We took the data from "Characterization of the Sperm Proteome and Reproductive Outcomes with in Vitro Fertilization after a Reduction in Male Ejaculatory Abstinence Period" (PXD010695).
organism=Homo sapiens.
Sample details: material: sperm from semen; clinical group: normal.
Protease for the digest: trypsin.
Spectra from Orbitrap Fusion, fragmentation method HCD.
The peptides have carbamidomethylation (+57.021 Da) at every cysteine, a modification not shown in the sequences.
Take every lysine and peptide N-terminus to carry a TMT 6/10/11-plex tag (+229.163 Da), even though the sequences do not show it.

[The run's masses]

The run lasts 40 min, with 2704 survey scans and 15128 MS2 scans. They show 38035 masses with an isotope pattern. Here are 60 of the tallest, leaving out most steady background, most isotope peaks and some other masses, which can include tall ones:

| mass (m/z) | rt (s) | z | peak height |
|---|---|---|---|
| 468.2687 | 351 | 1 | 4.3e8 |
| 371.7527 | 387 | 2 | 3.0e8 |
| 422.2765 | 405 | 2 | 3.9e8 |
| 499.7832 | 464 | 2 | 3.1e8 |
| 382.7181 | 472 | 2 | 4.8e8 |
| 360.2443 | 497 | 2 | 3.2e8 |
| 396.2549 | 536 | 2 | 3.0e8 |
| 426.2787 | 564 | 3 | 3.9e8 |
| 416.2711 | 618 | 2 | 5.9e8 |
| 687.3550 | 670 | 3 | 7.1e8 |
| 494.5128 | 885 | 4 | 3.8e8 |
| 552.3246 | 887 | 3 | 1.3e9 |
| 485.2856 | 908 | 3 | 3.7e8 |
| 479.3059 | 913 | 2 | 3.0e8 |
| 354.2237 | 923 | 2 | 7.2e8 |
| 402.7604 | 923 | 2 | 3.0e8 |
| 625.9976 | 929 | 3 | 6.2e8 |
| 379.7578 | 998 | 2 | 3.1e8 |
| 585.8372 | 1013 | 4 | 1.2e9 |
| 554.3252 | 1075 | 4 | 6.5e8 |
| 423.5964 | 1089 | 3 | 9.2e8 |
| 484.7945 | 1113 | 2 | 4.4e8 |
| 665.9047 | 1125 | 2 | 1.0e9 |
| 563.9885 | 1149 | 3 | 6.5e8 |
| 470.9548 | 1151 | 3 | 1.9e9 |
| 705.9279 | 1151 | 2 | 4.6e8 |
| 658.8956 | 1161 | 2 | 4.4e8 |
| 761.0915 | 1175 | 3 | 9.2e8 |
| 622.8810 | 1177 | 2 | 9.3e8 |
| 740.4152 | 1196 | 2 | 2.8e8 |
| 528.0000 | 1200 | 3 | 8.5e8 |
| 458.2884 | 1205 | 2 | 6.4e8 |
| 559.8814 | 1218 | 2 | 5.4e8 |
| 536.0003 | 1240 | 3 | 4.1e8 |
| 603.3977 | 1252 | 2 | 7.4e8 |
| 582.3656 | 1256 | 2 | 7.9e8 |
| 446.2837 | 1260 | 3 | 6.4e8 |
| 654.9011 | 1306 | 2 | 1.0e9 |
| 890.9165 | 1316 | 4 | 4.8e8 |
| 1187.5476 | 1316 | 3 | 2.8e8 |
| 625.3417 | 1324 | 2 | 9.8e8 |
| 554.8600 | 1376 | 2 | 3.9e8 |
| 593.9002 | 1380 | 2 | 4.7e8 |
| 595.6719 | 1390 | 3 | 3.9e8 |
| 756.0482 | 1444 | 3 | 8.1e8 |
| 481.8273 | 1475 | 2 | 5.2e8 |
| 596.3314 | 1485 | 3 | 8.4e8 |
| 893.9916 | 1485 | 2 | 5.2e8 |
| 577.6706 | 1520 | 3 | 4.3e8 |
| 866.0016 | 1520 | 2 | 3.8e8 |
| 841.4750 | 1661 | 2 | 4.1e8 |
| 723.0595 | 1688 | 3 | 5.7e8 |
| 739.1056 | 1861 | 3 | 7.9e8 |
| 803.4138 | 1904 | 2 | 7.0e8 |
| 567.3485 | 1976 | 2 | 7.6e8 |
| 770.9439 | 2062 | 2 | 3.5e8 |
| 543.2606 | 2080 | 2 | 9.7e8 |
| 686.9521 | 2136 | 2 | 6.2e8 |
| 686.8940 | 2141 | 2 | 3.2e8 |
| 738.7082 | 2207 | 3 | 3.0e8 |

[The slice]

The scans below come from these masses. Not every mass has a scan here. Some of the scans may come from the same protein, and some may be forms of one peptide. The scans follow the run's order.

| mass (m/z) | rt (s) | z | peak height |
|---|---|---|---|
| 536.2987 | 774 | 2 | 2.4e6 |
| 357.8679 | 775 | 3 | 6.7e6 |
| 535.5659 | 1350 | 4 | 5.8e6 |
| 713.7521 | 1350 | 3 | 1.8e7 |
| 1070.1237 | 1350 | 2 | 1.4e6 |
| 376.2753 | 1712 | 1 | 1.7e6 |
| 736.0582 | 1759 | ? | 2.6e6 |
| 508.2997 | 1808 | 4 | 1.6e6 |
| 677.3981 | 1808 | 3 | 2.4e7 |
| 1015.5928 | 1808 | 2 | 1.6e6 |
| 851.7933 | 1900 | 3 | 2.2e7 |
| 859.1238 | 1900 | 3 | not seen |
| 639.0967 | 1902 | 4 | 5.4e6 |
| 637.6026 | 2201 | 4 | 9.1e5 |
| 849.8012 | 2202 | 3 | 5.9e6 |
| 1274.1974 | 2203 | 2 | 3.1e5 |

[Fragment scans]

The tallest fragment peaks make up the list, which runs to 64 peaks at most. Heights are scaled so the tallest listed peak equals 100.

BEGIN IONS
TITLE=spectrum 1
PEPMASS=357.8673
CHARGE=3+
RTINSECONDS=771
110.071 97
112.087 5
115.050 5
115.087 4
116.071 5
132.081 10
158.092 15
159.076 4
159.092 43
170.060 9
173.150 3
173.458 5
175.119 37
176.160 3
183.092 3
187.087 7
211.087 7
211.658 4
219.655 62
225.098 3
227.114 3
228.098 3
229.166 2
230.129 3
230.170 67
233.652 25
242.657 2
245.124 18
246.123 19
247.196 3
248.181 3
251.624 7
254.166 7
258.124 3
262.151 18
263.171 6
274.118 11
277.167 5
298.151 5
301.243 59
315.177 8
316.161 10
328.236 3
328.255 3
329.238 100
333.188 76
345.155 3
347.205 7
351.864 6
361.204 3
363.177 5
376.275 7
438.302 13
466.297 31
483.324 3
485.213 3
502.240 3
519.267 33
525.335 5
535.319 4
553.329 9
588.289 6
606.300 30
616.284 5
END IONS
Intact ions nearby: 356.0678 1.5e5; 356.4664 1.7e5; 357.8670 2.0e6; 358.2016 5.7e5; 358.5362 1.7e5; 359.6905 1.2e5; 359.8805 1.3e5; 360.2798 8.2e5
Assignments:
y1 175.119
y2 262.151
y3 333.188
y4 519.267
y5 606.300
b1 329.238
b2 466.297
b2 2+ 233.652
b3 553.329
b3 2+ 277.167
y1-NH3 158.092
y2-NH3 245.124
y3-H2O 315.177
y3-NH3 316.161
y4-NH3 502.240
y4-NH3 2+ 251.624
y5-H2O 588.289
y6-H2O 2+ 363.177
b3-H2O 535.319
b4-H2O 2+ 361.204
a1 301.243
a2 438.302
a3 525.335
prec-H2O 3+ 351.864
int(AS) 159.076
int(HS) 225.098
int(WA-CO) 230.129
int(SW-CO) 246.123
int(WA) 258.124
int(SW) 274.118
int(SWA) 345.155
Imm-H 110.071
Imm-R-NH3 112.087
Imm-W 159.092
tag ion 230.170
Potential peptides:
* VHSWASR	99%
Source protein: CMT1A duplicated region transcript 15 protein (CDRT15, Q96T59)

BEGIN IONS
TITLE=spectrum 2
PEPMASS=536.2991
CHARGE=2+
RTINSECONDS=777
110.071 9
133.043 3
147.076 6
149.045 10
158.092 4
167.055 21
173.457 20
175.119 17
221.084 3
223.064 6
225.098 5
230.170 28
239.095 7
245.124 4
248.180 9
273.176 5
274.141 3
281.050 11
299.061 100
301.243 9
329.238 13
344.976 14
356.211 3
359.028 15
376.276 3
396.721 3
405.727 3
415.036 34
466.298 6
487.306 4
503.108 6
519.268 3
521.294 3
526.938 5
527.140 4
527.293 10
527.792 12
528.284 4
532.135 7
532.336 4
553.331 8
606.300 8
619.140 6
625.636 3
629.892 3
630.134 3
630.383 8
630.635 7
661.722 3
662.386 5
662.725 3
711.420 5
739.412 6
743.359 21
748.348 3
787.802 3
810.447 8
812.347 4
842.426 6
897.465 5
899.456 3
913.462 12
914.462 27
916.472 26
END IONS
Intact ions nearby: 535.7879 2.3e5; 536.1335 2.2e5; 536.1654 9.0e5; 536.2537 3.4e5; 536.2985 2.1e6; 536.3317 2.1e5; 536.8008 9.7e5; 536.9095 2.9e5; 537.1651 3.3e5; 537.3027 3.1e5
The same neutral mass as scan 1, in a different charge state and at about the same time. Recurring here: that scan's b1, b2, b3, y1, y4 and y5.
Assignments:
y1 175.119
y4 519.268
y5 606.300
y6 743.359
b1 329.238
b2 466.298
b3 553.331
b4 739.412
b5 810.447
b5 2+ 405.727
y1-NH3 158.092
y2-NH3 245.124
b5-H2O 2+ 396.721
a1 301.243
prec-H2O 2+ 527.293
Imm-H 110.071
tag ion 230.170
prec-H2O 2+ isotope 527.792
Potential peptides:
* VHSWASR	99%
Source protein: CMT1A duplicated region transcript 15 protein (CDRT15, Q96T59)

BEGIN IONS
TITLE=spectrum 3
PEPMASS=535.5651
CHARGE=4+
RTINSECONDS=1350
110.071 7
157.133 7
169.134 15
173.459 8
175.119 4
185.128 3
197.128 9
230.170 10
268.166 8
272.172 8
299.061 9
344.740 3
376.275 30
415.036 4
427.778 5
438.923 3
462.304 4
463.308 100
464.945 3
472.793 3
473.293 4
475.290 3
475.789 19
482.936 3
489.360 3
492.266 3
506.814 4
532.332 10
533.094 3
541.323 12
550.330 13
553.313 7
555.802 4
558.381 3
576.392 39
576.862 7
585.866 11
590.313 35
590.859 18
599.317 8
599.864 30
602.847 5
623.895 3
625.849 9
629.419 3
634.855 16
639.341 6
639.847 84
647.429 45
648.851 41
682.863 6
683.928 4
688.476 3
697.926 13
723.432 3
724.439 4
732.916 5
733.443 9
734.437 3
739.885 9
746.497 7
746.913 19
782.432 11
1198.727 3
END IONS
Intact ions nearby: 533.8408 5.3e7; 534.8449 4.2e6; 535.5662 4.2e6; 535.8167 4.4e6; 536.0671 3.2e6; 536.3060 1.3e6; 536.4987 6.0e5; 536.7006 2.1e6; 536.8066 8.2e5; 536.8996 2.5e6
Assignments:
y1 376.275
y2 463.308
y3 576.392
y4 647.429
y5 746.497
b2 688.476
b2 2+ 344.740
b6 2+ 555.802
b7 2+ 599.317
b8 2+ 648.851
b10 2+ 746.913
b11 2+ 782.432
y3-H2O 558.381
y4-H2O 629.419
b4-H3PO4 2+ 427.778
b6-H3PO4 2+ 506.814
b7-H3PO4 2+ 550.330
b7-H2O 2+ 590.313
b8-H3PO4 1198.727
b8-H3PO4 2+ 599.864
b8-H2O 2+ 639.847
b10-H3PO4 2+ 697.926
b11-H3PO4 2+ 733.443
int(AL-CO) 157.133
int(VP-CO) 169.134
int(AL) 185.128
int(VP) 197.128
int(PVA) 268.166
tag ion 230.170
Potential peptides:
* KTPS(+79.97)TGSVPVALSK	95%
Source protein: Transmembrane protein 190 (TMEM190, Q8WZ59)

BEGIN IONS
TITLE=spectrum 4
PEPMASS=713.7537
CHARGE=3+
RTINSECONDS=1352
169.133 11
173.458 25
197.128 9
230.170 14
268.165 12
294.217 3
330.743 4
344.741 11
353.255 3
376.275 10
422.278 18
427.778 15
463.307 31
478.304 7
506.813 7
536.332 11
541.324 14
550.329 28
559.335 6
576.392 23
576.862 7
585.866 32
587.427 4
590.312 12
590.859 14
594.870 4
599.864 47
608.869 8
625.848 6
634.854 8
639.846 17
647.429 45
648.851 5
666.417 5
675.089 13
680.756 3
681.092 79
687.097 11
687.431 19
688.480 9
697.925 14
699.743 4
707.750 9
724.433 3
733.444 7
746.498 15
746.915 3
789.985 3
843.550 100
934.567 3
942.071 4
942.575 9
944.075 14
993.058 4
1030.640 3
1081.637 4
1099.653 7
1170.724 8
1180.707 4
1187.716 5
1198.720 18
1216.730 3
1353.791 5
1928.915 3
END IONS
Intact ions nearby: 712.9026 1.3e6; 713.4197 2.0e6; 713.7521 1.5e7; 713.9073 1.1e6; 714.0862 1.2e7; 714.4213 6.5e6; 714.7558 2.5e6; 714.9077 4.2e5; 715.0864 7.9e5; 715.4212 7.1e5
The same neutral mass as scan 3, at another charge and at about the same time. Shared peaks include scan 3's b2 2+, b8 2+, b10 2+, y1, y2, y3, y4 and y5.
Assignments:
y1 376.275
y2 463.307
y3 576.392
y4 647.429
y5 746.498
y6 843.550
y6 2+ 422.278
y10 1187.716
b1 587.427
b1 2+ 294.217
b2 688.480
b2 2+ 344.741
b8 2+ 648.851
b10 2+ 746.915
y12-H3PO4 1353.791
b4-H3PO4 2+ 427.778
b5-H3PO4 2+ 478.304
b6-H3PO4 2+ 506.813
b7-H3PO4 1099.653
b7-H3PO4 2+ 550.329
b7-H2O 2+ 590.312
b8-H3PO4 1198.720
b8-H3PO4 2+ 599.864
b8-H2O 2+ 639.846
b10-H3PO4 2+ 697.925
b11-H3PO4 2+ 733.444
b12-H3PO4 2+ 789.985
prec-H3PO4 3+ 681.092
prec-H2O 3+ 707.750
int(VP-CO) 169.133
int(VP) 197.128
int(PVA) 268.165
tag ion 230.170
Potential peptides:
* KTPS(+79.97)TGSVPVALSK	99%
Source protein: Transmembrane protein 190 (TMEM190, Q8WZ59)

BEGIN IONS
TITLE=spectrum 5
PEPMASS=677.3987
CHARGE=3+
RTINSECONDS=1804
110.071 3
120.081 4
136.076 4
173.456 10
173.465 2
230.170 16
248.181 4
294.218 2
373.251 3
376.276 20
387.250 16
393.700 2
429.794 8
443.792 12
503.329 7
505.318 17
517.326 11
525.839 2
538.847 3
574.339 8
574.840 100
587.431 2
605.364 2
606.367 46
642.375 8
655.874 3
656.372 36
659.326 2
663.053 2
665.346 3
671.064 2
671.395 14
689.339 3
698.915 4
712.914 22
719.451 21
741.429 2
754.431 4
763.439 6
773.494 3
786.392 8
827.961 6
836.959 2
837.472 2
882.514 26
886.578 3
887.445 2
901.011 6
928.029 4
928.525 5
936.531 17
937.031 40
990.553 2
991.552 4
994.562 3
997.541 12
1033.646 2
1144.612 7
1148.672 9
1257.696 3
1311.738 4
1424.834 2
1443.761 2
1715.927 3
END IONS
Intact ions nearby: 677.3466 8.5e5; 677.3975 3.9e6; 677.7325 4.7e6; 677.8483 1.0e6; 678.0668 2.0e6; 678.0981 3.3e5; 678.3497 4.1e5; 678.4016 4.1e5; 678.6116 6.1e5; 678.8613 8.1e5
Assignments:
y1 376.276
y2 505.318
y3 606.367
y4 719.451
y5 882.514
y6 997.541
y7 1144.612
y8 1257.696
y10 1443.761
b1 587.431
b1 2+ 294.218
b3 773.494
b3 2+ 387.250
b4 886.578
b4 2+ 443.792
b5 1033.646
b5 2+ 517.326
b6 1148.672
b6 2+ 574.840
b7 1311.738
b7 2+ 656.372
b8 2+ 712.914
b9 2+ 763.439
b10 2+ 827.961
b9-H2O 2+ 754.431
prec-H2O 3+ 671.395
Imm-F 120.081
Imm-Y 136.076
tag ion 230.170
Potential peptides:
* KGELFDYLTEK	99%
Source protein: Phosphorylase b kinase gamma catalytic chain, liver/testis isoform (PHKG2, P15735)
Probable co-eluting peptide: YNSATEGNDIALVEITPPISCGR [z=4] - b4 665.346, y6 689.339, y7 786.392, y8 887.445

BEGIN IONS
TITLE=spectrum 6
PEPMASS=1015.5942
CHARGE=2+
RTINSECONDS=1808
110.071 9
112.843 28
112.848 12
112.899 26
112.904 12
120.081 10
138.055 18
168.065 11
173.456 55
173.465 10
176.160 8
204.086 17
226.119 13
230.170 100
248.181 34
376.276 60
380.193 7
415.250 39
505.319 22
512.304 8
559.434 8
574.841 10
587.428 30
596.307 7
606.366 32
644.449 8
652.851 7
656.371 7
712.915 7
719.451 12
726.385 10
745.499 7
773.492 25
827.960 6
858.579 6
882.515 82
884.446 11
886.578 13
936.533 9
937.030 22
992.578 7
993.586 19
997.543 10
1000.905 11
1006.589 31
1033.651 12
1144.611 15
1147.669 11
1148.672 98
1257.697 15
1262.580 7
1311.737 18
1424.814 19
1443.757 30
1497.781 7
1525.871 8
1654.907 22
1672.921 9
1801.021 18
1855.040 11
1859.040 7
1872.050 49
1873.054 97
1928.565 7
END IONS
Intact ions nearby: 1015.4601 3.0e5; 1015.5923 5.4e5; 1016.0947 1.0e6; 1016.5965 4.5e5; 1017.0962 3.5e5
The same neutral mass as scan 5, at another charge and at about the same time. Recurring here: that scan's y2, y3, y4, y5, y6, y7, y8 and y10.
Assignments:
y1 376.276
y2 505.319
y3 606.366
y4 719.451
y5 882.515
y6 997.543
y7 1144.611
y8 1257.697
y10 1443.757
b1 587.428
b2 644.449
b3 773.492
b4 886.578
b5 1033.651
b6 1148.672
b6 2+ 574.841
b7 1311.737
b7 2+ 656.371
b8 1424.814
b8 2+ 712.915
b9 1525.871
b10 1654.907
b10 2+ 827.960
a1 559.434
a3 745.499
a4 858.579
prec-H2O 2+ 1006.589
Imm-F 120.081
tag ion 230.170
Potential peptides:
* KGELFDYLTEK	99%
Source protein: Phosphorylase b kinase gamma catalytic chain, liver/testis isoform (PHKG2, P15735)

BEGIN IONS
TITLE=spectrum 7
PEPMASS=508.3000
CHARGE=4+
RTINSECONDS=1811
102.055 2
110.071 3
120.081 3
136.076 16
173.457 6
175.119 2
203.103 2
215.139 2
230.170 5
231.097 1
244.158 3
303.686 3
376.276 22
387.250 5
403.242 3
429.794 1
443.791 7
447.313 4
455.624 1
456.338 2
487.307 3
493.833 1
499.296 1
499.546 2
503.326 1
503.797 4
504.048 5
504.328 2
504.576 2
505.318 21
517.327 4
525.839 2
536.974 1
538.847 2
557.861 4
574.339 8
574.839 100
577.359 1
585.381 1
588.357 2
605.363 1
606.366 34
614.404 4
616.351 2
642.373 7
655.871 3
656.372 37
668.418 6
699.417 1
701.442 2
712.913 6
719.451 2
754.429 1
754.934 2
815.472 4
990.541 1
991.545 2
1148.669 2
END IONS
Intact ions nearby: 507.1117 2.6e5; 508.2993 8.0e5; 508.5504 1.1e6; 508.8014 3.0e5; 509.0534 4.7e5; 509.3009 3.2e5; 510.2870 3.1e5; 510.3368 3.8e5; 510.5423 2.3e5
Same neutral mass as scan 6, in a different charge state and at about the same time. Recurring here: that scan's b6, b6 2+, b7 2+, b8 2+, y1, y2, y3 and y4.
Assignments:
y1 376.276
y2 505.318
y3 606.366
y3 2+ 303.686
y4 719.451
b3 2+ 387.250
b4 2+ 443.791
b5 2+ 517.327
b6 1148.669
b6 2+ 574.839
b7 2+ 656.372
b8 2+ 712.913
y2-H2O 487.307
y2-H2O 2+ 244.158
y3-H2O 588.357
y4-H2O 701.442
b9-H2O 2+ 754.429
prec-H2O 4+ 503.797
prec-NH3 4+ 504.048
int(TE-CO) 203.103
int(LT) 215.139
int(TE) 231.097
Imm-E 102.055
Imm-F 120.081
Imm-Y 136.076
tag ion 230.170
b9-H2O 2+ isotope 754.934
Potential peptides:
* KGELFDYLTEK	99%
Source protein: Phosphorylase b kinase gamma catalytic chain, liver/testis isoform (PHKG2, P15735)

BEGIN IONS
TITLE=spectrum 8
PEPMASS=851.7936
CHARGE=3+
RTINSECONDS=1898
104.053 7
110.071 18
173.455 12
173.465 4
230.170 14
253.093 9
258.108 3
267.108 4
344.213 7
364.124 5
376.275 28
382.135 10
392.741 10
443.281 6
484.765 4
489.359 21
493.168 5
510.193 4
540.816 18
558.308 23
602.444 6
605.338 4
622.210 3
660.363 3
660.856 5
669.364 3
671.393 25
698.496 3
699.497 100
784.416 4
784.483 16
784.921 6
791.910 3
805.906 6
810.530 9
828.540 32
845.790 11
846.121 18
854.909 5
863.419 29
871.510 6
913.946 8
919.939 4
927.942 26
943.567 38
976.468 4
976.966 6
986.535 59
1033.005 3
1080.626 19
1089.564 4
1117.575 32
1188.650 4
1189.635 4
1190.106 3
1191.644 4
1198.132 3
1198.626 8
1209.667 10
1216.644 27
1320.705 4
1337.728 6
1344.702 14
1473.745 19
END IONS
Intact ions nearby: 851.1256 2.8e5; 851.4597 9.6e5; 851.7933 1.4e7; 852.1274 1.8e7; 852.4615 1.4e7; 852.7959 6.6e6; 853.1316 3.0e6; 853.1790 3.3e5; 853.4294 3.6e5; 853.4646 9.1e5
Assignments:
y1 376.275
y2 489.359
y3 602.444
y4 699.497
y5 828.540
y6 943.567
y7 1080.626
y7 2+ 540.816
y8 1209.667
y8 2+ 605.338
y9 1337.728
y9 2+ 669.364
y11 2+ 784.416
b1 344.213
b2 443.281
b3 558.308
b4 671.393
b5 784.483
b6 871.510
b7 986.535
b8 1117.575
b9 1216.644
b10 1344.702
b11 1473.745
b12 2+ 805.906
b13 2+ 863.419
b14 2+ 927.942
b15 2+ 976.468
b16 2+ 1033.005
y5-H2O 810.530
y9-NH3 1320.705
y9-H2O 2+ 660.363
y9-NH3 2+ 660.856
b9-H2O 1198.626
b13-NH3 2+ 854.909
a9 1188.650
prec-H2O 3+ 845.790
prec-NH3 3+ 846.121
int(HD) 253.093
int(QE) 258.108
int(EH) 267.108
int(EHD-H2O) 364.124
int(EHD) 382.135
int(QEHD) 510.193
Imm-M 104.053
Imm-H 110.071
tag ion 230.170
y11 2+ isotope 784.921
b15 2+ isotope 976.966
Potential peptides:
* NVDLLSDMVQEHDEPILK	99%
Source protein: Nucleosome assembly protein 1-like 1 (NAP1L1, P55209)

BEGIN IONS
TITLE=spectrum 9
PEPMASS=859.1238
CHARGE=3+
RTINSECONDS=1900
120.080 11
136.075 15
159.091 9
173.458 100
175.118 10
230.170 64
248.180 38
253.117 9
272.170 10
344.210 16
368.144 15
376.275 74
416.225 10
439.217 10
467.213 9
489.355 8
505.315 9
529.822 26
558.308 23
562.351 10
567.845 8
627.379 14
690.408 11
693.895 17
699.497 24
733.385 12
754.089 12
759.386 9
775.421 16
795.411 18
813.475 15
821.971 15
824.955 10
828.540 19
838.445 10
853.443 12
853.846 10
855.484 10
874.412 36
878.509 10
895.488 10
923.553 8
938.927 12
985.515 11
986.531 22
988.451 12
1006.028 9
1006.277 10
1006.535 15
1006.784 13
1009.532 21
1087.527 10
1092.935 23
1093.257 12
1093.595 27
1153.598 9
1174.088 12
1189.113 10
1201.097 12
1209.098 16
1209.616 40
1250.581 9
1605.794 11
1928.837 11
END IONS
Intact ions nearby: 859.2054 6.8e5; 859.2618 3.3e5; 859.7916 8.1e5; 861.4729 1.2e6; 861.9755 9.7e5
Assignments:
y1 376.275
y2 489.355
y4 699.497
y5 828.540
y11 2+ 795.411
y15 2+ 1009.532
b1 344.210
b3 558.308
b7 986.531
b13 2+ 874.412
b14 2+ 938.927
prec-NH3 3+ 853.443
tag ion 230.170
Potential peptides:
* NVDLLSDMVQEHDEPILK + a sodium ion in place of a proton (+21.982 Da) (site open)	40%
Source protein: Nucleosome assembly protein 1-like 1 (NAP1L1, P55209), if the peptide is right

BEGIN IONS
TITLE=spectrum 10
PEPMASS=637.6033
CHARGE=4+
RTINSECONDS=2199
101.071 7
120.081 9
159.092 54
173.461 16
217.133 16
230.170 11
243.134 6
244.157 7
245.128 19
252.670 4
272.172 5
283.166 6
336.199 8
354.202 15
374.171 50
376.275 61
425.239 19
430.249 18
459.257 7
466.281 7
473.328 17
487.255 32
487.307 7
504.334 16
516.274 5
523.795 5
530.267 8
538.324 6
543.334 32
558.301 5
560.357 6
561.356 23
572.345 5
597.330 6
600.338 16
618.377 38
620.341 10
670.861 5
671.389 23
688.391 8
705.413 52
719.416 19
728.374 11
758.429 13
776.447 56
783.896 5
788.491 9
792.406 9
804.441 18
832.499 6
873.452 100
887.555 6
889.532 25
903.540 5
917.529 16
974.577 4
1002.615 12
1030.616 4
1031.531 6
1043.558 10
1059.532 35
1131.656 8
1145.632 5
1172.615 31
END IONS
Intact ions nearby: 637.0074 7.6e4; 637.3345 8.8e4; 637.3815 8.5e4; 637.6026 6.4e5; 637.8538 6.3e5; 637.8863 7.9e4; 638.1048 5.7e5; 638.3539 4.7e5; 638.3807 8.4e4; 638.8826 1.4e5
Assignments:
y1 376.275
y2 504.334
y2 2+ 252.670
y3 561.356
y4 618.377
y5 705.413
y6 776.447
y7 889.532
y8 1002.615
y9 1131.656
y11 2+ 688.391
b2 430.249
b3 543.334
b4 671.389
b5 758.429
b6 873.452
b7 1059.532
b8 1172.615
y2-NH3 487.307
y2-NH3 2+ 244.157
a7 1031.531
int(PF-CO) 217.133
int(EL) 243.134
int(PF) 245.128
int(PFE) 374.171
int(LPFE) 487.255
int(PFELL) 600.338
Imm-Q 101.071
Imm-F 120.081
Imm-W 159.092
tag ion 230.170
Potential peptides:
* EALQSDWLPFELLASGGQK	99%
Source protein: UBX domain-containing protein 6 (UBXN6, Q9BZV1)

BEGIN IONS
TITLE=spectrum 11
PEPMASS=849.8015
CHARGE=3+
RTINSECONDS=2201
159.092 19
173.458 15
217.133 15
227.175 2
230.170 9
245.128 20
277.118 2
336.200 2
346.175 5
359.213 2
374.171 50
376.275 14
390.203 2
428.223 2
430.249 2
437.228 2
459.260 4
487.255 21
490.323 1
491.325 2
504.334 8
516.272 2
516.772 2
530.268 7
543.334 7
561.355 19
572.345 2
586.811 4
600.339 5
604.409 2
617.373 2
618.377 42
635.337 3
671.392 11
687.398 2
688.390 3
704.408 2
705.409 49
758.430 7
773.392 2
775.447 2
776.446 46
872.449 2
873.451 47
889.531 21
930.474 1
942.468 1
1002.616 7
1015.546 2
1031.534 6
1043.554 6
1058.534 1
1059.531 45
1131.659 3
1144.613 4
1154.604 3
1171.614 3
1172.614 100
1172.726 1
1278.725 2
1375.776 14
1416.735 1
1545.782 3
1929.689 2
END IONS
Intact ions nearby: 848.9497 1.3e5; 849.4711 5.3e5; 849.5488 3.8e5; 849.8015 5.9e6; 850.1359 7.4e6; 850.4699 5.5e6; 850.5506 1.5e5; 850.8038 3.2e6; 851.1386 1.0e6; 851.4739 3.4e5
The same neutral mass as scan 10, in a different charge state and at about the same time. The peaks in common include that scan's y3, y4, y5, y6, y7, y8, y9 and y11 2+.
Assignments:
y1 376.275
y2 504.334
y3 561.355
y4 618.377
y5 705.409
y6 776.446
y7 889.531
y8 1002.616
y9 1131.659
y10 1278.725
y11 1375.776
y11 2+ 688.390
b1 359.213
b2 430.249
b3 543.334
b4 671.392
b5 758.430
b6 873.451
b7 1059.531
b8 1172.614
b10 1416.735
b11 1545.782
y5-H2O 687.398
b8-H2O 1154.604
a7 1031.534
a8 1144.613
int(PF-CO) 217.133
int(LL) 227.175
int(PF) 245.128
int(FE) 277.118
int(PFE) 374.171
int(FEL) 390.203
int(LPFE) 487.255
int(PFELL) 600.339
Imm-W 159.092
tag ion 230.170
Potential peptides:
* EALQSDWLPFELLASGGQK	99%
Source protein: UBX domain-containing protein 6 (UBXN6, Q9BZV1)

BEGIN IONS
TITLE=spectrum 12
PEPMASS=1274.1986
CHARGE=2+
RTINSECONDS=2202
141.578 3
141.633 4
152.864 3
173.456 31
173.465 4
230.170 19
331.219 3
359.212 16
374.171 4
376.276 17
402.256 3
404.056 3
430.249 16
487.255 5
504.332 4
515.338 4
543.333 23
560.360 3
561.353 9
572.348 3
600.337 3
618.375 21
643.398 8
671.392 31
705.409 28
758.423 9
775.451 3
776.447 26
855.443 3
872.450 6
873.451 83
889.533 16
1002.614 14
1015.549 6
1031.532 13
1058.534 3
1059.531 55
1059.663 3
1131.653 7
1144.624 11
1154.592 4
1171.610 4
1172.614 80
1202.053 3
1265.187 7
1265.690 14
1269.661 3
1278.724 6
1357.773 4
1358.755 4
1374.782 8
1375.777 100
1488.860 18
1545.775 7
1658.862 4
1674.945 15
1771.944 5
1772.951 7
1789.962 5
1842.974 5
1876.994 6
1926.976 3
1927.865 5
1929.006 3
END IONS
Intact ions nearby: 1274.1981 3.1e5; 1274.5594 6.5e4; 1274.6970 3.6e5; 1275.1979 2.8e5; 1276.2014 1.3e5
Same neutral mass as scan 11, at another charge and at about the same time. The peaks in common include that scan's y4, y5, y6, y7, y8, y9, y10 and y11.
Assignments:
y1 376.276
y2 504.332
y3 561.353
y4 618.375
y5 705.409
y6 776.447
y7 889.533
y8 1002.614
y9 1131.653
y10 1278.724
y11 1375.777
y12 1488.860
y13 1674.945
y14 1789.962
y15 1876.994
b1 359.212
b2 430.249
b3 543.333
b4 671.392
b5 758.423
b6 873.451
b7 1059.531
b8 1172.614
b9 1269.661
b11 1545.775
b12 1658.862
b13 1771.944
b14 1842.974
y11-H2O 1357.773
y11-NH3 1358.755
y14-NH3 1772.951
b6-H2O 855.443
a1 331.219
a2 402.256
a3 515.338
a4 643.398
a7 1031.532
a8 1144.624
prec-H2O 2+ 1265.187
prec-NH3 2+ 1265.690
int(PFE) 374.171
int(LPFE) 487.255
int(PFELL) 600.337
tag ion 230.170
Potential peptides:
* EALQSDWLPFELLASGGQK	99%
Source protein: UBX domain-containing protein 6 (UBXN6, Q9BZV1)

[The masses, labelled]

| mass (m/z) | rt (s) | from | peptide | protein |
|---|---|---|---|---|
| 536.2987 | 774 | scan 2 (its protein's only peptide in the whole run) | VHSWASR | CDRT15 (rests on one peptide) |
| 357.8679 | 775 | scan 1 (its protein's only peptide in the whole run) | VHSWASR | CDRT15 (rests on one peptide) |
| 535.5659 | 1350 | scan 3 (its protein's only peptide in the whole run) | KTPS(+79.97)TGSVPVALSK | TMEM190 (rests on one peptide) |
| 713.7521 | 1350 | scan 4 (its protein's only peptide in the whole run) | KTPS(+79.97)TGSVPVALSK | TMEM190 (rests on one peptide) |
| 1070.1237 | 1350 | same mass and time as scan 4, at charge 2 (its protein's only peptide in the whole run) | KTPS(+79.97)TGSVPVALSK | TMEM190 (rests on one peptide) |
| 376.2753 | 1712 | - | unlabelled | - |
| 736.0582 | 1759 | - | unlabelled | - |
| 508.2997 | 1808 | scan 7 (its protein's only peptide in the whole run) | KGELFDYLTEK | PHKG2 (rests on one peptide) |
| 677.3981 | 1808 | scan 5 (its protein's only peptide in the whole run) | KGELFDYLTEK | PHKG2 (rests on one peptide) |
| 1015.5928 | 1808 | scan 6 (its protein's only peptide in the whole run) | KGELFDYLTEK | PHKG2 (rests on one peptide) |
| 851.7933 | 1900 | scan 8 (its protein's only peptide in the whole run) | NVDLLSDMVQEHDEPILK | NAP1L1 (rests on one peptide) |
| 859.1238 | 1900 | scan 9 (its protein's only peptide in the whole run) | NVDLLSDMVQEHDEPILK + a sodium ion in place of a proton (+21.982 Da) (site open) (only a guess) | NAP1L1, if the peptide is right (rests on one peptide) |
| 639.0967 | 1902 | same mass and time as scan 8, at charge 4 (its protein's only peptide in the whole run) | NVDLLSDMVQEHDEPILK | NAP1L1 (rests on one peptide) |
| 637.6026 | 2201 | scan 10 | EALQSDWLPFELLASGGQK | UBXN6 |
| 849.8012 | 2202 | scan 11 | EALQSDWLPFELLASGGQK | UBXN6 |
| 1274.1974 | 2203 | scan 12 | EALQSDWLPFELLASGGQK | UBXN6 |